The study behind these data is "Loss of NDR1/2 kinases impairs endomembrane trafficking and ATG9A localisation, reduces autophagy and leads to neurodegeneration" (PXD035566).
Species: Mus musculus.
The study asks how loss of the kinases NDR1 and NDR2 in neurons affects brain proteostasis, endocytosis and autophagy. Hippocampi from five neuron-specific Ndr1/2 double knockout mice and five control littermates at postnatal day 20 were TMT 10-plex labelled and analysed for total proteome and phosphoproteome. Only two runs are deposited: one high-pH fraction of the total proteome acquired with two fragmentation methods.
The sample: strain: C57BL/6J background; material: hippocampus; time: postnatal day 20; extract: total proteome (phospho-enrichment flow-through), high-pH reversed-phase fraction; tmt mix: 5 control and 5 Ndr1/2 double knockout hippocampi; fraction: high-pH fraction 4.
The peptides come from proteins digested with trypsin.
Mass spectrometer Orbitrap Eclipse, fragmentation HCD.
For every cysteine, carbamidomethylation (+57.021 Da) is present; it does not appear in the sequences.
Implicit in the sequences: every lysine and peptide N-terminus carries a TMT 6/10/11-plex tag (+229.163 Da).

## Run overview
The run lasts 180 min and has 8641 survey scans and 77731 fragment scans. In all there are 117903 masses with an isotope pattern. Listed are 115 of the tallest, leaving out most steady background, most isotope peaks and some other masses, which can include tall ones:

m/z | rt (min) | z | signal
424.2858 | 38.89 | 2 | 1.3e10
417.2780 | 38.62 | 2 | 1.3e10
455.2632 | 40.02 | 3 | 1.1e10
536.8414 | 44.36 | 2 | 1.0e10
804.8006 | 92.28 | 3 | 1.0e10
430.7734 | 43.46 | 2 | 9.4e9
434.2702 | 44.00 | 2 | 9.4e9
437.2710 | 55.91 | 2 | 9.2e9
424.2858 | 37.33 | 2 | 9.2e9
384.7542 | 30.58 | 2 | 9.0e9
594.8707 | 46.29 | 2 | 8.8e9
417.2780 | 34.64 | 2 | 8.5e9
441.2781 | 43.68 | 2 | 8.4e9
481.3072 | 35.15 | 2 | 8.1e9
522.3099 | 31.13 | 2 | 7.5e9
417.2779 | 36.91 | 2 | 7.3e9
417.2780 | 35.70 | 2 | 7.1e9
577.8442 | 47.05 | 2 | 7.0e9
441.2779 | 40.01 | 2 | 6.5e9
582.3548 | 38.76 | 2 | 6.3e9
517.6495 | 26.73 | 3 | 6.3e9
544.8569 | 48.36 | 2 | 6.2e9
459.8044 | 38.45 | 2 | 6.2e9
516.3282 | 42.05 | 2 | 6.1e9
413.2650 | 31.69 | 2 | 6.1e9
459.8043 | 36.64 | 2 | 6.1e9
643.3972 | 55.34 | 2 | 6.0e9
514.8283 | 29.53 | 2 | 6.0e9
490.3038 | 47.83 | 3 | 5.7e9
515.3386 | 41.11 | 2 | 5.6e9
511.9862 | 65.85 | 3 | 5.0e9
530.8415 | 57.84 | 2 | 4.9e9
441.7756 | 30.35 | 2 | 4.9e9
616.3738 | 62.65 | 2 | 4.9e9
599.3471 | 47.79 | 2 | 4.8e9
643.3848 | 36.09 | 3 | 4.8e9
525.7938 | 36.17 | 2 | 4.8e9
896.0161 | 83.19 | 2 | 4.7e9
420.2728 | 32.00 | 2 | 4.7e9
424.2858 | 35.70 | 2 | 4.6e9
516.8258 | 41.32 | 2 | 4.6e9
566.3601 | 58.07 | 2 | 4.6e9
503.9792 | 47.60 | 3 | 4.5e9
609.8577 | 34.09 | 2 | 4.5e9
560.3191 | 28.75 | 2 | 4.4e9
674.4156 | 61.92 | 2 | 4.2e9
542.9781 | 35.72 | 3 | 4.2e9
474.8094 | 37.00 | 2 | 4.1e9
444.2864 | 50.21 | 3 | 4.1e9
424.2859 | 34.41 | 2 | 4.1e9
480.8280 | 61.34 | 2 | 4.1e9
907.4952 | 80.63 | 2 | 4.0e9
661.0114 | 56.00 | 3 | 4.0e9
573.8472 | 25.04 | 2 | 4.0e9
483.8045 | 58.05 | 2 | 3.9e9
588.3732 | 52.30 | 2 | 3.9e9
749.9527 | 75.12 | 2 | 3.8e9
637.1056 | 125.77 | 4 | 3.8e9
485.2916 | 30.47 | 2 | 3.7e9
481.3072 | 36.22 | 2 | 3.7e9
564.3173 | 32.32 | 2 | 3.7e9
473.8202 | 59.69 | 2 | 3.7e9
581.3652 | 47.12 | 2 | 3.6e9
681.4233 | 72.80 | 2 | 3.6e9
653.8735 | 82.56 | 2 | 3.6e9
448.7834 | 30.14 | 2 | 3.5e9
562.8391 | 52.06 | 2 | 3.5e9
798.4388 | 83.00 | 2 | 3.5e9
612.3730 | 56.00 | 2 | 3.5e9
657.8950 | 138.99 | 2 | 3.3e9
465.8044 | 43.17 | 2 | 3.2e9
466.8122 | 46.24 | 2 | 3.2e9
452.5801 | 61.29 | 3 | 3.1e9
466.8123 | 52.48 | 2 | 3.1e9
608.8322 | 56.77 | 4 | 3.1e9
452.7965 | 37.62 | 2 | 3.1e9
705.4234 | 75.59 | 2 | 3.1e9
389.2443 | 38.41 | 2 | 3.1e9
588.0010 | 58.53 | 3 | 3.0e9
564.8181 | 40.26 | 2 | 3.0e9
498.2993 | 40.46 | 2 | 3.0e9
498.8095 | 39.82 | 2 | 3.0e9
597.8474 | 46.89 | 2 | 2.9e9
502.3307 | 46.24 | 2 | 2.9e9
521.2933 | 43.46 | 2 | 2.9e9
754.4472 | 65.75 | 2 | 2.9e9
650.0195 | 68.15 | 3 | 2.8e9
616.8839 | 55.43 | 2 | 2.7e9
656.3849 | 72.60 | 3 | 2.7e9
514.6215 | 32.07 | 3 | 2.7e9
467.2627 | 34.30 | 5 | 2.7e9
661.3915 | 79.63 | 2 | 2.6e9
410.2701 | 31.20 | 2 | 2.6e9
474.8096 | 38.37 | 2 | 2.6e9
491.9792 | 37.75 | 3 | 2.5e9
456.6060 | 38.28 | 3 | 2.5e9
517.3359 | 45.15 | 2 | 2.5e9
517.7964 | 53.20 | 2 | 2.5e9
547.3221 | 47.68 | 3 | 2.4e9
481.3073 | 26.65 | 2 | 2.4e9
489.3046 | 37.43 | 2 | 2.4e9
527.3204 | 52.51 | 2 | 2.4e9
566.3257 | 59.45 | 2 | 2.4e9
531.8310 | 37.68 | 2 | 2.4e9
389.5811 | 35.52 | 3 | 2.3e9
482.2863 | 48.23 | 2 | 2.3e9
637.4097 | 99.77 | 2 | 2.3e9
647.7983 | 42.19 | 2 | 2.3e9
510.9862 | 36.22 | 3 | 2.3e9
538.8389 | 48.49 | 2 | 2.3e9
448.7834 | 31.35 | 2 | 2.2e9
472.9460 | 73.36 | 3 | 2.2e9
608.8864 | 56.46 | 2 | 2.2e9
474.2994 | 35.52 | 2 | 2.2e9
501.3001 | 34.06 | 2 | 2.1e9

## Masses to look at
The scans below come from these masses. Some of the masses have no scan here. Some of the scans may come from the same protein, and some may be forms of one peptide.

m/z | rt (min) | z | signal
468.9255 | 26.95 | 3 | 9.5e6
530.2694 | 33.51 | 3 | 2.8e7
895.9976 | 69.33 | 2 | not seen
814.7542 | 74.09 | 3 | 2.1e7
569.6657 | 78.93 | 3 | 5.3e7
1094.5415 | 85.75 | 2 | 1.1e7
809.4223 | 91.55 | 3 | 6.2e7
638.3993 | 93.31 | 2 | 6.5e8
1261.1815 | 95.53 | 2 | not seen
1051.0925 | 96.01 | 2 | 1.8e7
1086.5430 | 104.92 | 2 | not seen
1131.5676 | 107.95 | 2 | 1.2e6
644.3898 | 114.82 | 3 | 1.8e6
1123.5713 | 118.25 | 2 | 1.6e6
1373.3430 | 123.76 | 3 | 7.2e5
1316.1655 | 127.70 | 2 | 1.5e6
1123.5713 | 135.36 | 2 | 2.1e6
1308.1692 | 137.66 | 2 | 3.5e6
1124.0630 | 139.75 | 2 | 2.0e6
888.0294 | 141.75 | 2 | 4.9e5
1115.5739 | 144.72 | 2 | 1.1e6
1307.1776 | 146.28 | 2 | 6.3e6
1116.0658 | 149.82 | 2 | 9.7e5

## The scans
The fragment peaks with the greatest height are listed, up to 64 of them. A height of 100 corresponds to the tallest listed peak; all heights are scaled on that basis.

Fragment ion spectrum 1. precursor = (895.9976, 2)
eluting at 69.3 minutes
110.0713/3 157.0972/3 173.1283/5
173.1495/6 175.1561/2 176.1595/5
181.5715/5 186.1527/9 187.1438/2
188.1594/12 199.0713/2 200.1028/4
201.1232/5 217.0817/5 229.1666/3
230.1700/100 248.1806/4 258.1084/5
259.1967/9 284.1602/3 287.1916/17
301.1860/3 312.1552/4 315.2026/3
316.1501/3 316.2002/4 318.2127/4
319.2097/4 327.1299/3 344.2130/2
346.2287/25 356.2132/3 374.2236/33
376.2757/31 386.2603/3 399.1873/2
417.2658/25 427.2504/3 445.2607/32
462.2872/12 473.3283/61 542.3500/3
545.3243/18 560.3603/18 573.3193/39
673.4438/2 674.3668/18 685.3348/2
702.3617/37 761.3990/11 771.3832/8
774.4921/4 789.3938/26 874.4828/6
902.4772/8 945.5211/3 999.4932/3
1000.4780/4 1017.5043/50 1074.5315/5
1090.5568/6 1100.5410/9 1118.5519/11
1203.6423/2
Ions assigned: y1 +K 376.2757; y2 +P 473.3283; y3 +S 560.3603; y4 +I 673.4438; y5 +T 774.4921; y8(2+) +SLD 545.3243; b1 +G 287.1916; b2 +S 374.2236; b3 +A 445.2607; b4 +Q 573.3193; b5 +E 702.3617; b6 +S 789.3938; b7 +L 902.4772; b8 +D 1017.5043; b9 +T 1118.5519; y3-18 542.3500; b2-18 356.2132; b3-18 427.2504; b5-17 685.3348; b6-18 771.3832; b8-18 999.4932; b8-17 1000.4780; b9-18 1100.5410; a1 259.1967; a2 346.2287; a3 417.2658; a5 674.3668; a6 761.3990; a7 874.4828; a9 1090.5568; int SL-28 173.1283; int ES-18 199.0713; int AQ 200.1028; int SL 201.1232; int ES 217.0817; int QE 258.1084; int SLD 316.1501; whole tag 230.1700
Call: GSAQESLDTISPK [0.99]
Source protein: Microtubule-associated protein 2 (Map2, P20357)

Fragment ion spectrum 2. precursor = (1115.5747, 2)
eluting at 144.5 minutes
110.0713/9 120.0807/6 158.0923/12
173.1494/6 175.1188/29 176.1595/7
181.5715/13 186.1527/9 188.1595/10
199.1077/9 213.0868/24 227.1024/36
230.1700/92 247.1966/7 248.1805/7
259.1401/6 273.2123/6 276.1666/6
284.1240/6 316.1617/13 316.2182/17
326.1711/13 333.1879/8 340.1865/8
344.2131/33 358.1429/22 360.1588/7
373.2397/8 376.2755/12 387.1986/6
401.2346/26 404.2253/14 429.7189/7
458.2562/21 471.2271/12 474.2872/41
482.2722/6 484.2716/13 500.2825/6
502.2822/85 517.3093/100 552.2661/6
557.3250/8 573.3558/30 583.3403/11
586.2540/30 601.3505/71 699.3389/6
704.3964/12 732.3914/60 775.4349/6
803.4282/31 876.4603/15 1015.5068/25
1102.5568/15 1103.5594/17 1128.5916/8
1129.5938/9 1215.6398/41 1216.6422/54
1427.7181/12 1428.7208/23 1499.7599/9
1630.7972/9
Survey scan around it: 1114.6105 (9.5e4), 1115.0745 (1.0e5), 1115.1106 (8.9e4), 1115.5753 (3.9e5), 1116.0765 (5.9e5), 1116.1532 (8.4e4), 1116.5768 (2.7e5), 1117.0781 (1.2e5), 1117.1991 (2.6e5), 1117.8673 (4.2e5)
Ions assigned: y1 +R 175.1188; y2 +T 276.1666; y3 +G 333.1879; y4 +A 404.2253; y5 +L 517.3093; y8 +MLD 876.4603; y10 +PE 1102.5568; y11 +L 1215.6398; y13 +PD 1427.7181; b1 +N 344.2131; b2 +G 401.2346; b3 +T 502.2822; b4 +V 601.3505; b5 +M 732.3914; b6 +A 803.4282; b8 +PD 1015.5068; b9 +L 1128.5916; y1-17 158.0923; y2-17 259.1401; y3-17 316.1617; y4-17 387.1986; y5-17 500.2825; b3-18 484.2716; b4-18 583.3403; a1 316.2182; a2 373.2397; a3 474.2872; a4 573.3558; a5 704.3964; a6 775.4349; int PE-28 199.1077; int PD 213.0868; int PE 227.1024; int APD 284.1240; int PDL 326.1711; int LPE 340.1865; int PEM 358.1429; int MLD 360.1588; int LPEM 471.2271; int PDLPE 552.2661; int PEMLD 586.2540; int PEMLDL 699.3389; whole tag 230.1700; y10 isotope 1103.5594; b9 isotope 1129.5938; y11 isotope 1216.6422
Call: NGTVMAPDLPEMLDLAGTR [0.99]
Source protein: Microtubule-associated protein 2 (Map2, P20357)

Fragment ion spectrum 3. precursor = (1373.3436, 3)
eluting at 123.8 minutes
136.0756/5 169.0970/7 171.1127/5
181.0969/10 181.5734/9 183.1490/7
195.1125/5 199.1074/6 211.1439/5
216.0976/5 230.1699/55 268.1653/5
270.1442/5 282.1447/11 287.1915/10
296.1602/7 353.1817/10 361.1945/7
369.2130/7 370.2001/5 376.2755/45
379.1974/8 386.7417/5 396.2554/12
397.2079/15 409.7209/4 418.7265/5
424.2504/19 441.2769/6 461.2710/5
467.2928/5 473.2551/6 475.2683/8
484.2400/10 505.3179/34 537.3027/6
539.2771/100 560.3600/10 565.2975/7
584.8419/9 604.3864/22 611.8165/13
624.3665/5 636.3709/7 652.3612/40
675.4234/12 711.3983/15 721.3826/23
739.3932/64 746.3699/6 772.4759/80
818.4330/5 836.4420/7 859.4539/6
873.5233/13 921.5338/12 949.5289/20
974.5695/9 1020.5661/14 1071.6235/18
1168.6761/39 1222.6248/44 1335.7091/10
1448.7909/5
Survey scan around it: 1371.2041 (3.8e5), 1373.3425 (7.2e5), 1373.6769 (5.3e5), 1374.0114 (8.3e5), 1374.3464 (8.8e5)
Ions assigned: y1 +K 376.2755; y2 +E 505.3179; y3 +V 604.3864; y4 +A 675.4234; y5 +P 772.4759; y5(2+) 386.7417; y6 +T 873.5233; y7 +T 974.5695; y8 +P 1071.6235; y9 +P 1168.6761; y9(2+) 584.8419; b1 +G 287.1915; b2 +H 424.2504; b3 +D 539.2771; b3(2+) 270.1442; b4 +L 652.3612; b5 +S 739.3932; b5(2+) 370.2001; b6 +P 836.4420; b6(2+) 418.7265; b7 +L 949.5289; b7(2+) 475.2683; b8 +A 1020.5661; b10 +SD 1222.6248; b10(2+) 611.8165; b11 +I 1335.7091; b12 +L 1448.7909; b5-18 721.3826; b5-18(2+) 361.1945; b6-18 818.4330; b6-18(2+) 409.7209; a2 396.2554; a4 624.3665; a5 711.3983; a7 921.5338; int PA 169.0970; int AV 171.1127; int PT-18 181.0969; int PL-28 183.1490; int PP 195.1125; int PT 199.1074; int PL 211.1439; int TN 216.0976; int PAV 268.1653; int PPT 296.1602; int SPLA 369.2130; int PPTT 397.2079; int PLASD 484.2400; int PPTTPA 565.2975; immonium Y 136.0756; whole tag 230.1699
Call: GHDLSPLASDILTNTSGSM(+15.99)DEGDDYLPPTTPAVEK [0.99]
Source protein: Microtubule-associated protein 2 (Map2, P20357)

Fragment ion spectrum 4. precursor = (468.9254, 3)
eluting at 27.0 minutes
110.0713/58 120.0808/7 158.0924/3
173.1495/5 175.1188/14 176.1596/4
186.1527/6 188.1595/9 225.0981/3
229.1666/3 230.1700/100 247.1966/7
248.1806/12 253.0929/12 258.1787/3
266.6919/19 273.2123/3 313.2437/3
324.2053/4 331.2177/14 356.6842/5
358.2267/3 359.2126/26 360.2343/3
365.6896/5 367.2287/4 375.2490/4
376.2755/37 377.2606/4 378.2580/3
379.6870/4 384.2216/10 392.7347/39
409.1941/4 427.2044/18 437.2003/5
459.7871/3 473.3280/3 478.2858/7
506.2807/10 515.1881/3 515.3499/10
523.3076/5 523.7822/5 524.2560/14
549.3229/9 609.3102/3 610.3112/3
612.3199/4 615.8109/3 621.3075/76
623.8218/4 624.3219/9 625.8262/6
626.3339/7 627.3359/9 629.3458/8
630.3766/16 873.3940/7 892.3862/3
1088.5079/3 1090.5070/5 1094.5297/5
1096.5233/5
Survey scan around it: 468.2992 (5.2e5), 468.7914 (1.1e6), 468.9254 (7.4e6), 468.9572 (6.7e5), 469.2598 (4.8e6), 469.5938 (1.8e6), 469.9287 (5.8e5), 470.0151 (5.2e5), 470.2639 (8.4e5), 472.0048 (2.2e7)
Ions assigned: y1 +K 376.2755; y2(2+) +R 266.6919; y3(2+) +D 324.2053; y4(2+) +H 392.7347; y6(2+) +FD 523.7822; b1 +E 359.2126; b2 +F 506.2807; b3 +D 621.3075; b4(2+) +H 379.6870; b5 +D 873.3940; b5(2+) 437.2003; y2-17 515.3499; y2-17(2+) 258.1787; y3-17 630.3766; y4-17(2+) 384.2216; a1 331.2177; a2 478.2858; int DH-28 225.0981; int DH 253.0929; int HDR 409.1941; int FDHD 515.1881; immonium H 110.0713; immonium F 120.0808; whole tag 230.1700
Call: EFDHDRK [0.99]
Source protein: Microtubule-associated protein 2 (Map2, P20357)

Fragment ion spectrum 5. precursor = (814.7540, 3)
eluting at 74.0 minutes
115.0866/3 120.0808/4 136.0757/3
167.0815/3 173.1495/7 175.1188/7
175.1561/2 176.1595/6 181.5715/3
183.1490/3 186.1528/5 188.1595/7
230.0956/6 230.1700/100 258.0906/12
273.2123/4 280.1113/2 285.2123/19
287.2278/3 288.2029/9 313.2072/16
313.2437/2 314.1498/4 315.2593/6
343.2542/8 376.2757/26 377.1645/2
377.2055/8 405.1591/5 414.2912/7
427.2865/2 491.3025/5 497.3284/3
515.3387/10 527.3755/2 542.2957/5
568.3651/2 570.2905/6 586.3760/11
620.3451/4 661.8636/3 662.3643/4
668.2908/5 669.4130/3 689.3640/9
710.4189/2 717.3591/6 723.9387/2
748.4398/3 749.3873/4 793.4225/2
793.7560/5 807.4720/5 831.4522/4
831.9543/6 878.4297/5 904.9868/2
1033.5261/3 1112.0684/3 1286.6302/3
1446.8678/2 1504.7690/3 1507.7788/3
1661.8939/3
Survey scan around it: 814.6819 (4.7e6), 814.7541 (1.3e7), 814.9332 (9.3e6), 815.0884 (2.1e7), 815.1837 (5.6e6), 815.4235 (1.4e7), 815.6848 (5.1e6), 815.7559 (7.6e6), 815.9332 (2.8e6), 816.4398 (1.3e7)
Ions assigned: y1 +K 376.2757; y2 +D 491.3025; y3 +E 620.3451; y4 +E 749.3873; y5 +E 878.4297; y7(2+) +SK 661.8636; y10 +PIE 1661.8939; y10(2+) 831.4522; y11(2+) +F 904.9868; y13(2+) +PC 1033.5261; b1 +M(+15.99) 377.2055; b3-64 570.2905; b4-64 717.3591; prec-64(3+) 793.4225; immonium F 120.0808; whole tag 230.1700; prec-64(3+) isotope 793.7560; y10(2+) isotope 831.9543
Call: M(+15.99)PCFPIESKEEEDK [0.99]
Source protein: Microtubule-associated protein 2 (Map2, P20357)

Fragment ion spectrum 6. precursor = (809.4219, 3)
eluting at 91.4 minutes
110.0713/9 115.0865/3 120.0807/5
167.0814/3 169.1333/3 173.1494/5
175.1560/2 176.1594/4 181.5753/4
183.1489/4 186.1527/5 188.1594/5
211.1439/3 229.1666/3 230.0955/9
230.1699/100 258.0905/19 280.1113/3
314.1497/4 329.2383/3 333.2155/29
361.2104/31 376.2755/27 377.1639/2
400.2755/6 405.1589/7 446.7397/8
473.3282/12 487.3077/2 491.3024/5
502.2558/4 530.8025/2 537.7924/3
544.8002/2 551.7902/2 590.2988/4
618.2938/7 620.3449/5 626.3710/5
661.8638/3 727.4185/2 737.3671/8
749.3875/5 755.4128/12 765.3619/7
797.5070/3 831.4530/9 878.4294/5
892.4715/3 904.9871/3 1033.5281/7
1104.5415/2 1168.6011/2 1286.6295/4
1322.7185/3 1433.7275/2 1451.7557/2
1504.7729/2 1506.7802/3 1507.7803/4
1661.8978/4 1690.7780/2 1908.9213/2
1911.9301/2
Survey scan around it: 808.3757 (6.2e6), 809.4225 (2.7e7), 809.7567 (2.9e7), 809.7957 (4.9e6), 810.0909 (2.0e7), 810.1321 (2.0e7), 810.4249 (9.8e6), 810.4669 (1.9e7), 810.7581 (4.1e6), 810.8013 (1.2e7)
Relative to scan 5, this peptide measures about 16.00 Da lighter. Shared peaks include scan 5's y3, y4, y5, y7(2+), y10, y10(2+), y11(2+) and y13(2+). Moved by the same mass: scan 5's b1 to 361.2104.
Ions assigned: y1 +K 376.2755; y2 +D 491.3024; y3 +E 620.3449; y4 +E 749.3875; y5 +E 878.4294; y7 +SK 1322.7185; y7(2+) 661.8638; y8 +E 1451.7557; y10 +PI 1661.8978; y10(2+) 831.4530; y11(2+) +F 904.9871; y13(2+) +PC 1033.5281; b1 +M 361.2104; b3 +PC 618.2938; b4 +F 765.3619; b7 +PIE 1104.5415; a1 333.2155; a3 590.2988; a4 737.3671; int PCF 405.1589; immonium F 120.0807; whole tag 230.1699
Call: MPCFPIESKEEEDK [0.99]
Source protein: Microtubule-associated protein 2 (Map2, P20357)

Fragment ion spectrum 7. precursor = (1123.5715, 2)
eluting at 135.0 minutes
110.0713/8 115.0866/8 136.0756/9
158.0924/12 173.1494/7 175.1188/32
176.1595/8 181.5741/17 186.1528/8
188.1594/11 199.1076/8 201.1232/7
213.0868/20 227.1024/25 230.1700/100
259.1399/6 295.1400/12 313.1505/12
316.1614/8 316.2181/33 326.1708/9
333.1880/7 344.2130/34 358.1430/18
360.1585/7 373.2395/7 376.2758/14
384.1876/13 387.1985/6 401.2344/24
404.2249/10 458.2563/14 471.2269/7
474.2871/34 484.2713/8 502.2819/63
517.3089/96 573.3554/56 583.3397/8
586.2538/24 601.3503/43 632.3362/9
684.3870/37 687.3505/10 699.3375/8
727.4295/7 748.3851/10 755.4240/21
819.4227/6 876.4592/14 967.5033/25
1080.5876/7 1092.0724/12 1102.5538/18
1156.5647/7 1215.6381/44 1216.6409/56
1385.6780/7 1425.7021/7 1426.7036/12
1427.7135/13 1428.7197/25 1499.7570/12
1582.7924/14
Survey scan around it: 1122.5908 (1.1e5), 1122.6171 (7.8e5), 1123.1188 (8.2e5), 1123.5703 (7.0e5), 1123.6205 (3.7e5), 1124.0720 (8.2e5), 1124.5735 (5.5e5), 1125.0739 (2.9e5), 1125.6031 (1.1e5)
Against scan 2, the neutral mass is about 15.99 Da heavier. The peaks in common include scan 2's y1, y3, y4, y5, y8, y10, y11 and y13. Moved by the same mass: that scan's b5 to 748.3851, b6 to 819.4227.
Ions assigned: y1 +R 175.1188; y3 +GT 333.1880; y4 +A 404.2249; y5 +L 517.3089; y6 +D 632.3362; y8 +ML 876.4592; y10 +PE 1102.5538; y11 +L 1215.6381; y13 +PD 1427.7135; b1 +N 344.2130; b2 +G 401.2344; b3 +T 502.2819; b4 +V 601.3503; b5 +M(+15.99) 748.3851; b6 +A 819.4227; y1-17 158.0924; y2-17 259.1399; y3-17 316.1614; y4-17 387.1985; b3-18 484.2713; b4-18 583.3397; b5-64 684.3870; b6-64 755.4240; b8-64 967.5033; b9-64 1080.5876; a1 316.2181; a2 373.2395; a3 474.2871; a4 573.3554; int PE-28 199.1076; int TV 201.1232; int PD 213.0868; int PE 227.1024; int PDL 326.1708; int PEM 358.1430; int MLD 360.1585; int LPEM 471.2269; int PEMLD 586.2538; int PEMLDL 699.3375; whole tag 230.1700; y11 isotope 1216.6409
Call: NGTVM(+15.99)APDLPEMLDLAGTR [0.99]
Source protein: Microtubule-associated protein 2 (Map2, P20357)

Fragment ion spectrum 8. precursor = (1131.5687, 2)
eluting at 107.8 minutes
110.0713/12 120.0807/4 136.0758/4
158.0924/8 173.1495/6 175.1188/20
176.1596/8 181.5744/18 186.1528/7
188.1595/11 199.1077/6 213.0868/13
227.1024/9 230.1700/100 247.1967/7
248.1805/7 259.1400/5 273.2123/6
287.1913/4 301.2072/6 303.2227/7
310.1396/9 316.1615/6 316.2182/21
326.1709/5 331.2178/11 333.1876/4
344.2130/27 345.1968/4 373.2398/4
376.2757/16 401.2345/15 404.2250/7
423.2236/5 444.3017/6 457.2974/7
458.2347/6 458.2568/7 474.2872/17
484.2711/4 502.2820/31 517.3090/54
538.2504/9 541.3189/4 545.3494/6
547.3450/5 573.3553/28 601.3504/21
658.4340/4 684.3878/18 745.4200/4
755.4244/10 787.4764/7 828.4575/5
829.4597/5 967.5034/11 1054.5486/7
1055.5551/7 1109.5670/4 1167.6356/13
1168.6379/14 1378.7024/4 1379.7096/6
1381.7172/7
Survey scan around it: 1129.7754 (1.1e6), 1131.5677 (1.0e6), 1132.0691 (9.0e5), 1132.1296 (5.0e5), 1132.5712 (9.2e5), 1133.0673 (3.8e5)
Compared with scan 7, the neutral mass is about 15.99 Da heavier. Recurring here: that scan's b1, b2, b3, b4, y1, y3, y4 and y5.
Ions assigned: y1 +R 175.1188; y3 +GT 333.1876; y4 +A 404.2250; y5 +L 517.3090; y7 +LD 745.4200; b1 +N 344.2130; b2 +G 401.2345; b3 +T 502.2820; b4 +V 601.3504; y1-17 158.0924; y2-17 259.1400; y3-17 316.1615; y8-64 828.4575; y10-64 1054.5486; y11-64 1167.6356; y13-64 1379.7096; b3-18 484.2711; b5-64 684.3878; b6-64 755.4244; b8-64 967.5034; a1 316.2182; a2 373.2398; a3 474.2872; a4 573.3553; int PDL 326.1709; int PDLP 423.2236; whole tag 230.1700; y8-64 isotope 829.4597; y10-64 isotope 1055.5551; y11-64 isotope 1168.6379
Call: NGTVM(+15.99)APDLPEM(+15.99)LDLAGTR [0.99]
Source protein: Microtubule-associated protein 2 (Map2, P20357)

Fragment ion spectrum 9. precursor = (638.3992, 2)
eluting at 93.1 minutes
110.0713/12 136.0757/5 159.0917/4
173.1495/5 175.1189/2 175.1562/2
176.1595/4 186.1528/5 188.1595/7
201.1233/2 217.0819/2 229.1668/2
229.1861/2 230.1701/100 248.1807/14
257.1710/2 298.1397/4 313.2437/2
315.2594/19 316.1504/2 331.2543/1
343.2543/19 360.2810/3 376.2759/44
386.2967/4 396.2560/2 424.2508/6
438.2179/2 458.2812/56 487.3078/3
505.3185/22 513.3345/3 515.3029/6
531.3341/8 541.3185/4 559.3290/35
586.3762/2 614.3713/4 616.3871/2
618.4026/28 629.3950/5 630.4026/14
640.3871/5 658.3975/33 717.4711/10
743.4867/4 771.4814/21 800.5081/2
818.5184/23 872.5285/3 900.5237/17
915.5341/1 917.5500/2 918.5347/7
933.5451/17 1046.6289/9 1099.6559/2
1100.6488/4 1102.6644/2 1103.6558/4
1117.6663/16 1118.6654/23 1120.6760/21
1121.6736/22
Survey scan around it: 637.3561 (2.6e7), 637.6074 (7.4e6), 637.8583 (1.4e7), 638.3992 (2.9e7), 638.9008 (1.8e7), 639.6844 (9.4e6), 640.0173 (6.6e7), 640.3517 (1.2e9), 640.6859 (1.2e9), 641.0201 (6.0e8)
Ions assigned: y1 +K 376.2759; y2 +E 505.3185; y3 +L 618.4026; y4 +V 717.4711; y5 +T 818.5184; y6 +D 933.5451; b1 +L 343.2543; b2 +D 458.2812; b3 +T 559.3290; b4 +V 658.3975; b5 +L 771.4814; b6 +E 900.5237; y2-18 487.3078; y5-18 800.5081; y6-18 915.5341; b3-18 541.3185; b4-18 640.3871; a1 315.2594; a3 531.3341; a4 630.4026; a5 743.4867; a6 872.5285; prec-18(2+) 629.3950; int TV 201.1233; int DT 217.0819; int DTV-18 298.1397; int DTV 316.1504; whole tag 230.1701
Call: LDTVLEK [0.99]
Source protein: Microtubule-associated protein 2 (Map2, P20357)

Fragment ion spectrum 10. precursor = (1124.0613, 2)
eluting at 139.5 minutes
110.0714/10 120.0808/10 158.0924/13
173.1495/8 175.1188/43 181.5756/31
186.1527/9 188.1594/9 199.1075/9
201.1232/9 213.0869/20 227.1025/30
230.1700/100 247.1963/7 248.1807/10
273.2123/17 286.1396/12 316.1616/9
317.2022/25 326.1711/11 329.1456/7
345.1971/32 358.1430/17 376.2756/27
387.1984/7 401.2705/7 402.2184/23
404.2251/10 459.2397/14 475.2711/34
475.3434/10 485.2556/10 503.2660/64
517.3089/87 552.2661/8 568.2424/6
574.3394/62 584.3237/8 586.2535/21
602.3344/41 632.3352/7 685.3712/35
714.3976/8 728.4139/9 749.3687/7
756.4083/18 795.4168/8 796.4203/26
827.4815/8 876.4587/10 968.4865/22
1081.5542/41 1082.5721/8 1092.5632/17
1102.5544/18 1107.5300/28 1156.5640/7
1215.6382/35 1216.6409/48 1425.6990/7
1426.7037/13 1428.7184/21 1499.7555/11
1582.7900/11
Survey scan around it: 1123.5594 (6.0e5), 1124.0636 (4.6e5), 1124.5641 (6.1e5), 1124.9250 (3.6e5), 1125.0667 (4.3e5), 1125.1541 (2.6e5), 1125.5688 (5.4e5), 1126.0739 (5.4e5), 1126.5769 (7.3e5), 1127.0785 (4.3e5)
Against scan 7, the neutral mass is about 0.98 Da heavier. Shared peaks include scan 7's y1, y4, y5, y6, y8, y10 and y11. Shifted by that mass: scan 7's b1 to 345.1971, b2 to 402.2184, b3 to 503.2660, b4 to 602.3344, b5 to 749.3687.
Ions assigned: y1 +R 175.1188; y4 +AGT 404.2251; y5 +L 517.3089; y6 +D 632.3352; y8 +ML 876.4587; y10 +PE 1102.5544; y11 +L 1215.6382; b1 +N(+0.98) 345.1971; b2 +G 402.2184; b3 +T 503.2660; b4 +V 602.3344; b5 +M(+15.99) 749.3687; y1-17 158.0924; y3-17 316.1616; y4-17 387.1984; b3-18 485.2556; b4-18 584.3237; b5-64 685.3712; b6-64 756.4083; b8-64 968.4865; a1 317.2022; a3 475.2711; a4 574.3394; int PDL 326.1711; int PEM 358.1430; int PDLPE 552.2661; int PEMLD 586.2535; whole tag 230.1700; y11 isotope 1216.6409
Call: N(+0.98)GTVM(+15.99)APDLPEMLDLAGTR [0.98]
Source protein: Microtubule-associated protein 2 (Map2, P20357)

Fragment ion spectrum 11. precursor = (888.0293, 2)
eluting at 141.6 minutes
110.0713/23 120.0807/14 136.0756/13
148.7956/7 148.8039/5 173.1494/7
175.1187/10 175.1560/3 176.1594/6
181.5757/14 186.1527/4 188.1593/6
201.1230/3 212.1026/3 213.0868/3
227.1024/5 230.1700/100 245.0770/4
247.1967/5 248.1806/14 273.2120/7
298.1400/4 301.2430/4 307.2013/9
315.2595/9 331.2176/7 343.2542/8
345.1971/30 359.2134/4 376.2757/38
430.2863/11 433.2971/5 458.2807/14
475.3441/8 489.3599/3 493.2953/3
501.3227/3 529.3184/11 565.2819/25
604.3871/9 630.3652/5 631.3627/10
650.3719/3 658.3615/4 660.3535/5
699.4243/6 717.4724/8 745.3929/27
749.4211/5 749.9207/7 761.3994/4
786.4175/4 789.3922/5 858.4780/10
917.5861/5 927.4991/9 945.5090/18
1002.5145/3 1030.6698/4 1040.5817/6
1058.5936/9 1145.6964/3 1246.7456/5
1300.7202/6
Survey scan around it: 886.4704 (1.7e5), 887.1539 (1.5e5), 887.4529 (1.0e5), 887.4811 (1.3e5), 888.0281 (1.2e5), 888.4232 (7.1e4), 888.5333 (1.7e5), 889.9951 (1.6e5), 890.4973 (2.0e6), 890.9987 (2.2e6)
Ions assigned: y1 +K 376.2757; y2 +V 475.3441; y3 +E 604.3871; y4 +I 717.4724; y6 +SL 917.5861; y7 +L 1030.6698; y8 +D 1145.6964; y9 +T 1246.7456; b1 +D 345.1971; b2 +L 458.2807; b3 +A 529.3184; b4 +T 630.3652; b5 +D 745.3929; b6 +L 858.4780; b7 +S 945.5090; b8 +L 1058.5936; b10 +IE 1300.7202; b7-18 927.4991; b8-18 1040.5817; a2 430.2863; a3 501.3227; whole tag 230.1700
Call: DLATDLSLIEVK [0.99]
Source protein: Microtubule-associated protein 2 (Map2, P20357)

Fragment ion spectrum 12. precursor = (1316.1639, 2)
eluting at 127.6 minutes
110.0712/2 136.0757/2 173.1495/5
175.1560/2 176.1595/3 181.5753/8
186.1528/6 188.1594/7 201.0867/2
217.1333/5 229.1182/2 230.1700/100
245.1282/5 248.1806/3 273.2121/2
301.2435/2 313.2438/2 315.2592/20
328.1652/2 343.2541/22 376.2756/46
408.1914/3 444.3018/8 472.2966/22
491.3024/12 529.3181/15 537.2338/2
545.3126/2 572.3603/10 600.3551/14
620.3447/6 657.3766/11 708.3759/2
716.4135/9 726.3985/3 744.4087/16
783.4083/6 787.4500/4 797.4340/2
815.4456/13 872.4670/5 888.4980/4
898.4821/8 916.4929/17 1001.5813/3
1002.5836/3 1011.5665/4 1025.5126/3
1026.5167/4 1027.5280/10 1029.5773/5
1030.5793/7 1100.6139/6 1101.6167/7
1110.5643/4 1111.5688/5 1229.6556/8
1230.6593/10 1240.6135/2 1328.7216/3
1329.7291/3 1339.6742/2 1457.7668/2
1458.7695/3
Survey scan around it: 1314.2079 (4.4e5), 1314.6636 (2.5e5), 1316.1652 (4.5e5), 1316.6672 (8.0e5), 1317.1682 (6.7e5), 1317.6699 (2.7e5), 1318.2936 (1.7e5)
Ions assigned: y1 +K 376.2756; y2 +D 491.3024; y3 +E 620.3447; y4 +Y 783.4083; y6 +PF 1027.5280; b1 +L 343.2541; b2 +E 472.2966; b3 +G 529.3181; b4 +A 600.3551; b5 +G 657.3766; b6 +S 744.4087; b7 +A 815.4456; b8 +T 916.4929; b9 +I 1029.5773; b10 +A 1100.6139; b11 +E 1229.6556; b12 +V 1328.7216; b13 +E 1457.7668; y7-64 1110.5643; b6-18 726.3985; b7-18 797.4340; b8-18 898.4821; b9-18 1011.5665; a1 315.2592; a2 444.3018; a4 572.3603; a6 716.4135; a7 787.4500; a8 888.4980; a9 1001.5813; int AE 201.0867; int PF-28 217.1333; int EV 229.1182; int PF 245.1282; int PFY 408.1914; int PFYE 537.2338; immonium Y 136.0757; whole tag 230.1700; a9 isotope 1002.5836; b9 isotope 1030.5793; b10 isotope 1101.6167; y7-64 isotope 1111.5688; b11 isotope 1230.6593; b12 isotope 1329.7291; b13 isotope 1458.7695
Call: LEGAGSATIAEVEM(+15.99)PFYEDK [0.99]
Source protein: Microtubule-associated protein 2 (Map2, P20357)

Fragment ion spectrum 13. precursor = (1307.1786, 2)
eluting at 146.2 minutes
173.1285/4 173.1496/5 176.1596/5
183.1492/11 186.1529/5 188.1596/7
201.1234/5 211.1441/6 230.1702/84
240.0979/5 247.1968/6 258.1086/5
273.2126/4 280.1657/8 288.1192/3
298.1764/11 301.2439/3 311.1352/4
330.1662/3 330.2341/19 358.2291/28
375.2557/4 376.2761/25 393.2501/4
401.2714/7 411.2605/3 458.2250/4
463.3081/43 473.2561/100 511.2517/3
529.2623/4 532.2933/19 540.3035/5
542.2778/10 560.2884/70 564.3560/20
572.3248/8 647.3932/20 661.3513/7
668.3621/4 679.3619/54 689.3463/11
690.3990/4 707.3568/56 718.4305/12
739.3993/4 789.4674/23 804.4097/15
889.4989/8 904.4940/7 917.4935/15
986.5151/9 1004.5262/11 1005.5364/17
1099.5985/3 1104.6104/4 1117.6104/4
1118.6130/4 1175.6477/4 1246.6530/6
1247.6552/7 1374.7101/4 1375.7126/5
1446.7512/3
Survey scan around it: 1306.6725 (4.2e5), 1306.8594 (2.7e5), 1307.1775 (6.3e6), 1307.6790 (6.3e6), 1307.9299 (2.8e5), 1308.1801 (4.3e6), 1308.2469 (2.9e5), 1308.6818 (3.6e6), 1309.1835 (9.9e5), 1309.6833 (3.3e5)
Ions assigned: y1 +K 376.2761; y2 +S 463.3081; y3 +T 564.3560; b1 +Q 358.2291; b2 +D 473.2561; b3 +S 560.2884; b4 +F 707.3568; b5 +P 804.4097; b6 +I 917.4935; b7 +S 1004.5262; b8 +L 1117.6104; b9 +E 1246.6530; b10 +Q 1374.7101; y4-64 647.3932; y5-64 718.4305; y6-64 789.4674; y7-64 904.4940; y8-64 1005.5364; y9-64 1104.6104; y10-64 1175.6477; b3-18 542.2778; b4-18 689.3463; b7-18 986.5151; b8-18 1099.5985; a1 330.2341; a3 532.2933; a4 679.3619; a6 889.4989; int IS-28 173.1285; int PI-28 183.1492; int IS 201.1234; int PI 211.1441; int EQ-18 240.0979; int EQ 258.1086; int PIS-18 280.1657; int TDA 288.1192; int PIS 298.1764; int SLE 330.1662; int PISL 411.2605; int SLEQ 458.2250; int PISLE 540.3035; int PISLEQ 668.3621; whole tag 230.1702; b8 isotope 1118.6130; b9 isotope 1247.6552; b10 isotope 1375.7126
Call: QDSFPISLEQAVTDAAM(+15.99)TSK [0.99]
Source protein: Microtubule-associated protein 2 (Map2, P20357)

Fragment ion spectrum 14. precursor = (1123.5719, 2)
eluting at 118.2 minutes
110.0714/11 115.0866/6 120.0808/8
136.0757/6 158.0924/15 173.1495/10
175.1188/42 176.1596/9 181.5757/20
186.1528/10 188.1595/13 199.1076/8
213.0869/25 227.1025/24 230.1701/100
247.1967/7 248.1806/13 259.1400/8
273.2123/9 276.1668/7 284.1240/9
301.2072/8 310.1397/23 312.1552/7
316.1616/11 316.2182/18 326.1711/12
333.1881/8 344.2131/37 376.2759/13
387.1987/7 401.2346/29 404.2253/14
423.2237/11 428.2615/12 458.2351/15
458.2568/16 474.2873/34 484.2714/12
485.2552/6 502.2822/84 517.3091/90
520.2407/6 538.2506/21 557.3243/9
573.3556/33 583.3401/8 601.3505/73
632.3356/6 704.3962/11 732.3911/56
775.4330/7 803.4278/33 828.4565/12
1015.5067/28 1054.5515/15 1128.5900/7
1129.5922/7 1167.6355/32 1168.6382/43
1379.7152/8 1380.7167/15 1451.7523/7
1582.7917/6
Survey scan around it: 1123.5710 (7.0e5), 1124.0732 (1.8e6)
Same precursor as scan 7, but 17 min earlier. A modification may sit on another residue here, which would move the fragments between the two sites. Shared peaks include scan 7's b2, b3, b4, y1, y3, y4, y5 and y6.
Ions assigned: y1 +R 175.1188; y2 +T 276.1668; y3 +G 333.1881; y4 +A 404.2253; y5 +L 517.3091; y6 +D 632.3356; b1 +N 344.2131; b2 +G 401.2346; b3 +T 502.2822; b4 +V 601.3505; b5 +M 732.3911; b6 +A 803.4278; b8 +PD 1015.5067; b9 +L 1128.5900; y1-17 158.0924; y2-17 259.1400; y3-17 316.1616; y4-17 387.1987; y8-64 828.4565; y10-64 1054.5515; y11-64 1167.6355; y13-64 1379.7152; b3-18 484.2714; b3-17 485.2552; b4-18 583.3401; a1 316.2182; a3 474.2873; a4 573.3556; a5 704.3962; a6 775.4330; int PE-28 199.1076; int PD 213.0869; int PE 227.1025; int APD 284.1240; int PDL 326.1711; int PDLP 423.2237; whole tag 230.1701; b9 isotope 1129.5922; y11-64 isotope 1168.6382
Call: NGTVMAPDLPEM(+15.99)LDLAGTR [0.99]
Source protein: Microtubule-associated protein 2 (Map2, P20357)

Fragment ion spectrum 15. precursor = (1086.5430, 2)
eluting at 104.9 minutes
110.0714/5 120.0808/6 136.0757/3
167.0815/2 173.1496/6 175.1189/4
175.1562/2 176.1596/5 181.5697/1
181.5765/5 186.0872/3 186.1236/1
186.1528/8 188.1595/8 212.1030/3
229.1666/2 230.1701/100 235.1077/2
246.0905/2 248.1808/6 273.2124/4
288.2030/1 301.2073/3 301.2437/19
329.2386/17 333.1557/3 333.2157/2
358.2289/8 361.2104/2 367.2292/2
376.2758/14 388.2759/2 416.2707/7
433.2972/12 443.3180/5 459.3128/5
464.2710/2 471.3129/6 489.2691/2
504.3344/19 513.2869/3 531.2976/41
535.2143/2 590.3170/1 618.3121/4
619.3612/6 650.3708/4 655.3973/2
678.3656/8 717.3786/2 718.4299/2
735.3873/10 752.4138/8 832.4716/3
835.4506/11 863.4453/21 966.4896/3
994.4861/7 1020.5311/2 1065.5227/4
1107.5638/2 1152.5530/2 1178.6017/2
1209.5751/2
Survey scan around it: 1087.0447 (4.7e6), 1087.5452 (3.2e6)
Ions assigned: y1 +K 376.2758; y2 +G 433.2972; y3 +A 504.3344; y4 +D 619.3612; y5 +V 718.4299; y6 +N 832.4716; y8 +GM 1020.5311; y9 +S 1107.5638; y10 +A 1178.6017; b1 +V 329.2386; b2 +S 416.2707; b3 +D 531.2976; b4 +F 678.3656; b5 +G 735.3873; b6 +Q 863.4453; b7 +M 994.4861; b8 +A 1065.5227; b9 +S 1152.5530; b10 +G 1209.5751; b3-18 513.2869; b5-18 717.3786; a1 301.2437; a2 388.2759; a4 650.3708; a6 835.4506; a7 966.4896; int GQ 186.0872; int MN 246.0905; int FGQ 333.1557; immonium F 120.0808; whole tag 230.1701
Call: VSDFGQMASGMNVDAGK [0.99]
Source protein: Microtubule-associated protein 2 (Map2, P20357)

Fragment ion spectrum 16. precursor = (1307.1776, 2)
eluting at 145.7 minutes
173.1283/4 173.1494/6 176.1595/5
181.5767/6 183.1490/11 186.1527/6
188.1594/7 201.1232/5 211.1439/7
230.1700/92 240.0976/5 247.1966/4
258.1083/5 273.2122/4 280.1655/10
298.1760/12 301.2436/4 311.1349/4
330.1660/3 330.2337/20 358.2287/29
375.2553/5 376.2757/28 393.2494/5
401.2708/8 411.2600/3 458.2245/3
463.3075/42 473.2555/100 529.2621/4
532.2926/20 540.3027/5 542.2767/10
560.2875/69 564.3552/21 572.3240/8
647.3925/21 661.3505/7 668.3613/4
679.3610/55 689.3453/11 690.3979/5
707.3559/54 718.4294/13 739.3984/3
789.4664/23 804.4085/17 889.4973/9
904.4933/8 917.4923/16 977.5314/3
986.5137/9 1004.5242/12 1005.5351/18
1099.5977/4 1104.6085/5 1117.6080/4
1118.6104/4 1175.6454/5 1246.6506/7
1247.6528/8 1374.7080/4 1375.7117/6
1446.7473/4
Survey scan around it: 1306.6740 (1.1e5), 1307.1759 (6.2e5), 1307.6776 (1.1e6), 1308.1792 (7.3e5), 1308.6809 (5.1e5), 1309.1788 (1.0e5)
Same precursor as scan 13. The peaks in common include scan 13's b6, b7, b8, b9, b10, y1, y2 and y3.
Ions assigned: y1 +K 376.2757; y2 +S 463.3075; y3 +T 564.3552; b1 +Q 358.2287; b2 +D 473.2555; b3 +S 560.2875; b4 +F 707.3559; b5 +P 804.4085; b6 +I 917.4923; b7 +S 1004.5242; b8 +L 1117.6080; b9 +E 1246.6506; b10 +Q 1374.7080; y4-64 647.3925; y5-64 718.4294; y6-64 789.4664; y7-64 904.4933; y8-64 1005.5351; y9-64 1104.6085; y10-64 1175.6454; b3-18 542.2767; b4-18 689.3453; b7-18 986.5137; b8-18 1099.5977; a1 330.2337; a3 532.2926; a4 679.3610; a6 889.4973; int IS-28 173.1283; int PI-28 183.1490; int IS 201.1232; int PI 211.1439; int EQ-18 240.0976; int EQ 258.1083; int PIS-18 280.1655; int PIS 298.1760; int SLE 330.1660; int PISL 411.2600; int SLEQ 458.2245; int PISLE 540.3027; int PISLEQ 668.3613; whole tag 230.1700; b8 isotope 1118.6104; b9 isotope 1247.6528; b10 isotope 1375.7117
Call: QDSFPISLEQAVTDAAM(+15.99)TSK [0.99]
Source protein: Microtubule-associated protein 2 (Map2, P20357)

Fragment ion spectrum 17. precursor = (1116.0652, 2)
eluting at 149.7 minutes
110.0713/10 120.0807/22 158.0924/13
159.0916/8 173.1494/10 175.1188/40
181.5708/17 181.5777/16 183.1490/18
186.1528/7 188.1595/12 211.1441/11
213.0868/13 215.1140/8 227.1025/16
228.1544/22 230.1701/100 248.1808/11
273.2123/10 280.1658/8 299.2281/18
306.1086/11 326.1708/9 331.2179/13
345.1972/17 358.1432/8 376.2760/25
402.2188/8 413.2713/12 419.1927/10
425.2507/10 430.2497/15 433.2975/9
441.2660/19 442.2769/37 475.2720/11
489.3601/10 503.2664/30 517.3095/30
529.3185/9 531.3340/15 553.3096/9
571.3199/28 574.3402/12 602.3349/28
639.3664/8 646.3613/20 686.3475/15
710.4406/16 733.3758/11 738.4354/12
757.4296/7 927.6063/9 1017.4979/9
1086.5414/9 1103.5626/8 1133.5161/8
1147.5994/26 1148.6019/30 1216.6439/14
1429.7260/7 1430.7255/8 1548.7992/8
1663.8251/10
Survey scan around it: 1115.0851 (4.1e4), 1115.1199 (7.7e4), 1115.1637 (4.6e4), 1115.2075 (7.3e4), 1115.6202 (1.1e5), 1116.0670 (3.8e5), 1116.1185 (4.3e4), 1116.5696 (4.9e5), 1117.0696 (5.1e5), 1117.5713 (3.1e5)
Against scan 2, this peptide measures about 0.98 Da heavier. Shared peaks include that scan's y1 and y5. Shifted by that mass: that scan's b1 to 345.1972, b2 to 402.2188, b3 to 503.2664, b4 to 602.3349, b5 to 733.3758.
Ions assigned: y1 +R 175.1188; y5 517.3095; b1 +N(+0.98) 345.1972; b2 +G 402.2188; b3 +T 503.2664; b4 +V 602.3349; b5 +M 733.3758; y1-17 158.0924; a3 475.2720; a4 574.3402; whole tag 230.1701
Call: N(+0.98)GTVMAPDLPEMLDLAGTR [0.80]
Source protein: Microtubule-associated protein 2 (Map2, P20357), if the peptide is right

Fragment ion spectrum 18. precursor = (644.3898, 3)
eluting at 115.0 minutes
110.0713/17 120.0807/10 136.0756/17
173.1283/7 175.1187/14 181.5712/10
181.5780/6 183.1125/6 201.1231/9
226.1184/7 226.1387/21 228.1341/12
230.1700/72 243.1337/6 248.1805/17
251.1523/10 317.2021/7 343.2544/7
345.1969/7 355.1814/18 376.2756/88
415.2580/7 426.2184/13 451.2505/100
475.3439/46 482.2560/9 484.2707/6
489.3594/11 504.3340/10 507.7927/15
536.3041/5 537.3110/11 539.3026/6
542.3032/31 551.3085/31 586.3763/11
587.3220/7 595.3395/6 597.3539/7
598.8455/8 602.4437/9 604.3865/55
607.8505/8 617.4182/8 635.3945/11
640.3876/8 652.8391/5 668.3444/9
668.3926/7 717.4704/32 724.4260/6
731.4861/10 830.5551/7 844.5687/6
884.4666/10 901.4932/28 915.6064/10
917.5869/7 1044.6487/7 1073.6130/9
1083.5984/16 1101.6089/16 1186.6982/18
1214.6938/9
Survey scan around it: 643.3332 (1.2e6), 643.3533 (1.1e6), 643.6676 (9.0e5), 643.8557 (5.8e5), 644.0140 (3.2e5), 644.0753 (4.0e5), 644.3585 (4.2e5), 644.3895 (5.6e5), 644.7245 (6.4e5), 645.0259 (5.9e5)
Compared with scan 11, the neutral mass is about 156.10 Da heavier. Shared peaks include scan 11's y1, y2, y3, y4 and y6. Moved by the same mass: that scan's b5 to 901.4932 (b6 here), b7 to 1101.6089 (b8 here), b8 to 1214.6938 (b9 here).
Ions assigned: y1 +K 376.2756; y2 +V 475.3439; y3 +E 604.3865; y4 +I 717.4704; y5 +L 830.5551; y6 +S 917.5869; b2(2+) +RD 251.1523; b6 901.4932; b6(2+) 451.2505; b7(2+) +L 507.7927; b8 +S 1101.6089; b8(2+) 551.3085; b9 +L 1214.6938; b9(2+) 607.8505; y3-18 586.3763; b2-17 484.2707; b3-17 597.3539; b4-17 668.3926; b6-17 884.4666; b8-18 1083.5984; b8-18(2+) 542.3032; b9-18(2+) 598.8455; a8 1073.6130; a9 1186.6982; int LS-28 173.1283; int LS-18 183.1125; int LS 201.1231; int IE 243.1337; whole tag 230.1700
Call: RDLATDLSLIEVK [0.99]
Source protein: Microtubule-associated protein 2 (Map2, P20357)

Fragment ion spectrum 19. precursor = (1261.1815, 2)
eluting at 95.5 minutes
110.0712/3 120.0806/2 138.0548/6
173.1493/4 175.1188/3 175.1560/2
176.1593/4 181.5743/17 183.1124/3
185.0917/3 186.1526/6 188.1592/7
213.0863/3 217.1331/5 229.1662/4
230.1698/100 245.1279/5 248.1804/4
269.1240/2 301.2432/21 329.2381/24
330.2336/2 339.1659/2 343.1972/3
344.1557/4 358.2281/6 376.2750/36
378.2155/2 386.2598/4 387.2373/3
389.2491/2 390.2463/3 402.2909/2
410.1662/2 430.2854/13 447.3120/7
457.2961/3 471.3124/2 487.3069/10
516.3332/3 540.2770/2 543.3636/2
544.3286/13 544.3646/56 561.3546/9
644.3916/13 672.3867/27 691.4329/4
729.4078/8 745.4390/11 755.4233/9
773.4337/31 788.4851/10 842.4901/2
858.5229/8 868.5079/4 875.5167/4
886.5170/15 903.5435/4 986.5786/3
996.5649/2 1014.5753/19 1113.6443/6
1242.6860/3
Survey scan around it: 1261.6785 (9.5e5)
Ions assigned: y1 +K 376.2750; y2 +A 447.3120; y3 +P 544.3646; y4 +F 691.4329; y5 +P 788.4851; y6 +S 875.5167; b1 +V 329.2381; b2 +T 430.2854; b3 +G 487.3069; b4 +G 544.3286; b5 +Q 672.3867; b6 +T 773.4337; b7 +I 886.5170; b8 +Q 1014.5753; b9 +V 1113.6443; b10 +E 1242.6860; b6-18 755.4233; b7-18 868.5079; b8-18 996.5649; a1 301.2432; a2 402.2909; a4 516.3332; a5 644.3916; a6 745.4390; a7 858.5229; a8 986.5786; int SP 185.0917; int PF-28 217.1331; int PF 245.1279; int QTI 343.1972; int TGGQ 344.1557; immonium F 120.0806; whole tag 230.1698
Call: VTGGQTIQVETSSESPFPAK [0.99]
Source protein: Microtubule-associated protein 2 (Map2, P20357)

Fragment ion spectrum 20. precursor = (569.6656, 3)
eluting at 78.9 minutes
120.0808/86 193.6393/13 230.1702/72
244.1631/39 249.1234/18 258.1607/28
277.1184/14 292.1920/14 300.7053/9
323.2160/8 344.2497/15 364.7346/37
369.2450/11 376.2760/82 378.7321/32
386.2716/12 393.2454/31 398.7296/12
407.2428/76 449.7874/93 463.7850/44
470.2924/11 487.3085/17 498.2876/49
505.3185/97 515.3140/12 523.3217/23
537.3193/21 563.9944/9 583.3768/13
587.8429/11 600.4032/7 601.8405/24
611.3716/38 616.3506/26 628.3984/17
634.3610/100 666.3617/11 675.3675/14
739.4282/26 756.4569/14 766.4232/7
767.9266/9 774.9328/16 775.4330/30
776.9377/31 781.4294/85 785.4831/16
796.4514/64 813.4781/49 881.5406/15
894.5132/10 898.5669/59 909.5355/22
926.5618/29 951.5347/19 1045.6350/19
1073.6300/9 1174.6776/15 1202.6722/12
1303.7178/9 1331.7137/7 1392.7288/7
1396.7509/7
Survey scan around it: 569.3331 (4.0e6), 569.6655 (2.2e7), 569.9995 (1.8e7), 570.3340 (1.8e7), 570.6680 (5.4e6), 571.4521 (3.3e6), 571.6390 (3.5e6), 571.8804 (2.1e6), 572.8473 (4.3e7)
Ions assigned: y1 +K 376.2760; y2 +E 505.3185; y3 +E 634.3610; y4 +F 781.4294; y5 +L 894.5132; y6 +G 951.5347; b1 +R 386.2716; b1(2+) 193.6393; b2 +E 515.3140; b2(2+) 258.1607; b3 +I 628.3984; b4 +Q 756.4569; b4(2+) 378.7321; b5 +G 813.4781; b5(2+) 407.2428; b6 +L 926.5618; b6(2+) 463.7850; b7 +F 1073.6300; b7(2+) 537.3193; b8 +E 1202.6722; b8(2+) 601.8405; b9 +E 1331.7137; b9(2+) 666.3617; y2-18 487.3085; y3-18 616.3506; y8-18 1174.6776; y8-18(2+) 587.8429; y9-18 1303.7178; b2-17 498.2876; b3-17 611.3716; b4-17 739.4282; b5-17 796.4514; b5-17(2+) 398.7296; b6-17 909.5355; a3 600.4032; a5 785.4831; a6 898.5669; a7 1045.6350; prec-17(3+) 563.9944; int FE-28 249.1234; int FE 277.1184; immonium F 120.0808; whole tag 230.1702
Call: REIQGLFEEK [0.99]
Source protein: Microtubule-associated protein 2 (Map2, P20357)

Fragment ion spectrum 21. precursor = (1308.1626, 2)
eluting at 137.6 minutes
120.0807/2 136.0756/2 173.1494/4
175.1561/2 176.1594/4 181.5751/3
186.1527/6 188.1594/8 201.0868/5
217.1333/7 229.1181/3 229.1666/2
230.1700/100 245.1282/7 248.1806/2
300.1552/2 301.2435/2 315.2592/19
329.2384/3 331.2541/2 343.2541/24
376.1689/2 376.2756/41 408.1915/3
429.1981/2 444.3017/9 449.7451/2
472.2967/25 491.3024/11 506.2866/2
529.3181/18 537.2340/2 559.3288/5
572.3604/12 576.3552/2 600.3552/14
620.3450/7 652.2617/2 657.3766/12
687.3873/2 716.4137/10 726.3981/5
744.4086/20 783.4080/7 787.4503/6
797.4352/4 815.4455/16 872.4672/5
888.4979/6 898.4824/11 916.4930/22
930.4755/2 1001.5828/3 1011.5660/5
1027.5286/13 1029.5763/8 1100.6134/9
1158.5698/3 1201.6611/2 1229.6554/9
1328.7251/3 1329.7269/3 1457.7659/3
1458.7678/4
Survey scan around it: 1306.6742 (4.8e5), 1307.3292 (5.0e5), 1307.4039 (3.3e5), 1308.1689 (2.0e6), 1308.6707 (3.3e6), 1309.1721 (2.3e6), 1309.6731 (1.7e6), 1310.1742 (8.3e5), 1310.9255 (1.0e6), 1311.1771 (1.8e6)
Relative to scan 12, the neutral mass is about 16.00 Da lighter. Recurring here: scan 12's b11, b12, b13, y1, y2, y3, y4 and y6.
Ions assigned: y1 +K 376.2756; y2 +D 491.3024; y3 +E 620.3450; y4 +Y 783.4080; y5 +F 930.4755; y6 +P 1027.5286; y7 +M 1158.5698; b1 +L 343.2541; b2 +E 472.2967; b3 +G 529.3181; b4 +A 600.3552; b5 +G 657.3766; b6 +S 744.4086; b7 +A 815.4455; b8 +T 916.4930; b9 +I 1029.5763; b10 +A 1100.6134; b11 +E 1229.6554; b12 +V 1328.7251; b13 +E 1457.7659; b6-18 726.3981; b7-18 797.4352; b8-18 898.4824; b9-18 1011.5660; a1 315.2592; a2 444.3017; a4 572.3604; a6 716.4137; a7 787.4503; a8 888.4979; a9 1001.5828; a11 1201.6611; int AE 201.0868; int PF-28 217.1333; int EV 229.1181; int PF 245.1282; int AEV 300.1552; int MPF 376.1689; int PFY 408.1915; int AEVE 429.1981; int PFYE 537.2340; int PFYED 652.2617; immonium F 120.0807; immonium Y 136.0756; whole tag 230.1700; b12 isotope 1329.7269; b13 isotope 1458.7678
Call: LEGAGSATIAEVEMPFYEDK [0.99]
Source protein: Microtubule-associated protein 2 (Map2, P20357)

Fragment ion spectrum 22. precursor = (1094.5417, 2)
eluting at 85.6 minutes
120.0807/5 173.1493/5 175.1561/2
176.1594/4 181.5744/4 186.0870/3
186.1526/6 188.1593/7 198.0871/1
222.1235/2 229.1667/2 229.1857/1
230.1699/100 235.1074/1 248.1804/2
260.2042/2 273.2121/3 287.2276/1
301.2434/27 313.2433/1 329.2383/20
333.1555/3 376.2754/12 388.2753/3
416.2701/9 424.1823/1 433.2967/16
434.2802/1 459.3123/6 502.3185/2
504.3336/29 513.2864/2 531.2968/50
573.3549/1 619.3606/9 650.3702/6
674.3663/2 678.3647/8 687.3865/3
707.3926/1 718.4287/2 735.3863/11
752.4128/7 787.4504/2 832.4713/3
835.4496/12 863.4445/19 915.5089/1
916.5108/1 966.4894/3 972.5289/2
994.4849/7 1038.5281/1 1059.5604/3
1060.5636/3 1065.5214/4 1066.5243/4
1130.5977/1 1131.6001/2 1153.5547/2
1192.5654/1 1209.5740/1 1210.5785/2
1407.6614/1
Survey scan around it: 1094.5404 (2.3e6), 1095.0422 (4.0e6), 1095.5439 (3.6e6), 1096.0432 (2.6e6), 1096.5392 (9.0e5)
Against scan 15, the neutral mass is about 16.00 Da heavier. The peaks in common include scan 15's b8, b10, y1, y2, y3, y4, y5 and y6.
Ions assigned: y1 +K 376.2754; y2 +G 433.2967; y3 +A 504.3336; y4 +D 619.3606; y5 +V 718.4287; y6 +N 832.4713; b1 +V 329.2383; b2 +S 416.2701; b3 +D 531.2968; b4 +F 678.3647; b5 +G 735.3863; b6 +Q 863.4445; b7 +M 994.4849; b8 +A 1065.5214; b10 +SG 1209.5740; y7-64 915.5089; y8-64 972.5289; y9-64 1059.5604; y10-64 1130.5977; b3-18 513.2864; a1 301.2434; a2 388.2753; a4 650.3702; a5 707.3926; a6 835.4496; a7 966.4894; int GQ 186.0870; int FGQ 333.1555; immonium F 120.0807; whole tag 230.1699; y7-64 isotope 916.5108; y9-64 isotope 1060.5636; b8 isotope 1066.5243; y10-64 isotope 1131.6001; b10 isotope 1210.5785
Call: VSDFGQMASGM(+15.99)NVDAGK [0.99]
Source protein: Microtubule-associated protein 2 (Map2, P20357)

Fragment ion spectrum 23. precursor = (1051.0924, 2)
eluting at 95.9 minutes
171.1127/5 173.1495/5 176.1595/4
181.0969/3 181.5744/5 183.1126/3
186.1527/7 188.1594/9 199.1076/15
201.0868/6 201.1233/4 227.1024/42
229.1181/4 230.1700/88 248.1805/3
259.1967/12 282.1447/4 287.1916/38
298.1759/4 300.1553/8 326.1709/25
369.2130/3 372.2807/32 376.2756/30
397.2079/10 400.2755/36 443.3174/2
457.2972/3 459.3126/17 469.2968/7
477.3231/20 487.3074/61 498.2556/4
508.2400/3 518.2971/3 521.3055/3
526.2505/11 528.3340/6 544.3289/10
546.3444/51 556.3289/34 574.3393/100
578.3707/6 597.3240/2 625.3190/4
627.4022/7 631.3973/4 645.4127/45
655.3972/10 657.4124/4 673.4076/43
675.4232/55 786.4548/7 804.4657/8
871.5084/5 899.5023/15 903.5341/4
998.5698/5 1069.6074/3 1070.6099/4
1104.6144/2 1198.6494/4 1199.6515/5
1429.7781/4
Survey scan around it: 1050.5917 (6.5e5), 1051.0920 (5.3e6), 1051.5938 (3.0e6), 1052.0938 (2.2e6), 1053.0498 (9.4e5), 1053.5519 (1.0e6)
Ions assigned: y1 +K 376.2756; y2 +T 477.3231; y3 +T 578.3707; y4 +P 675.4232; y5 +E 804.4657; y6 +V 903.5341; b1 +G 287.1916; b2 +L 400.2755; b3 +S 487.3074; b4 +S 574.3393; b5 +V 673.4076; b7 +PE 899.5023; b8 +V 998.5698; b9 +A 1069.6074; b10 +E 1198.6494; y4-18 657.4124; y5-18 786.4548; b3-18 469.2968; b4-18 556.3289; b5-18 655.3972; a1 259.1967; a2 372.2807; a3 459.3126; a4 546.3444; a5 645.4127; a7 871.5084; int VA 171.1127; int PT-18 181.0969; int LS-18 183.1126; int PT 199.1076; int AE 201.0868; int LS 201.1233; int PE 227.1024; int EV 229.1181; int EVA-18 282.1447; int EVA 300.1553; int VPE 326.1709; int PEVA 397.2079; int PEVAE 526.2505; int PEVAEV 625.3190; whole tag 230.1700; b9 isotope 1070.6099; b10 isotope 1199.6515
Call: GLSSVPEVAEVEPTTK [0.99]
Source protein: Microtubule-associated protein 2 (Map2, P20357)

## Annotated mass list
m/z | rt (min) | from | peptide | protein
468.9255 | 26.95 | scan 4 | EFDHDRK | Map2
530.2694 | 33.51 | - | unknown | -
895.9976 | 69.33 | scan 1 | GSAQESLDTISPK | Map2
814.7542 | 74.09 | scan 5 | M(+15.99)PCFPIESKEEEDK | Map2
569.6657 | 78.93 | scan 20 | REIQGLFEEK | Map2
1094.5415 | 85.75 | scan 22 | VSDFGQMASGM(+15.99)NVDAGK | Map2
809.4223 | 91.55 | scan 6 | MPCFPIESKEEEDK | Map2
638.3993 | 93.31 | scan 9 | LDTVLEK | Map2
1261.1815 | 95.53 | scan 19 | VTGGQTIQVETSSESPFPAK | Map2
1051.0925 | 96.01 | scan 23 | GLSSVPEVAEVEPTTK | Map2
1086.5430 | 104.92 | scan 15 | VSDFGQMASGMNVDAGK | Map2
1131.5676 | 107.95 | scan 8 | NGTVM(+15.99)APDLPEM(+15.99)LDLAGTR | Map2
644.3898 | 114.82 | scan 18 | RDLATDLSLIEVK | Map2
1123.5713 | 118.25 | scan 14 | NGTVMAPDLPEM(+15.99)LDLAGTR | Map2
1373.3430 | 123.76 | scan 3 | GHDLSPLASDILTNTSGSM(+15.99)DEGDDYLPPTTPAVEK | Map2
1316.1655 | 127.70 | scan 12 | LEGAGSATIAEVEM(+15.99)PFYEDK | Map2
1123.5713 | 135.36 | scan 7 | NGTVM(+15.99)APDLPEMLDLAGTR | Map2
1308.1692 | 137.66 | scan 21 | LEGAGSATIAEVEMPFYEDK | Map2
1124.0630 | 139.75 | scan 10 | N(+0.98)GTVM(+15.99)APDLPEMLDLAGTR | Map2
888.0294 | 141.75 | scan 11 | DLATDLSLIEVK | Map2
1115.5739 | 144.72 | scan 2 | NGTVMAPDLPEMLDLAGTR | Map2
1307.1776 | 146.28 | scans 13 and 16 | QDSFPISLEQAVTDAAM(+15.99)TSK | Map2
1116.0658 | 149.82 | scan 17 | N(+0.98)GTVMAPDLPEMLDLAGTR (uncertain) | Map2, if the peptide is right

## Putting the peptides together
- Scans 1, 2, 3, 4, 5, 6, 7, 8, 9, 10, 11, 12, 13, 14, 15, 16, 18, 19, 20, 21, 22 and 23: 14 peptides of Microtubule-associated protein 2 (Map2, P20357). These scans cover residues 494-513, 529-538, 545-564, 598-610, 722-770, 776-795, 800-818, 908-920, 951-957, 962-968, 1020-1035 and 1056-1072 of its 1828 residues. Scan 17 may belong here too.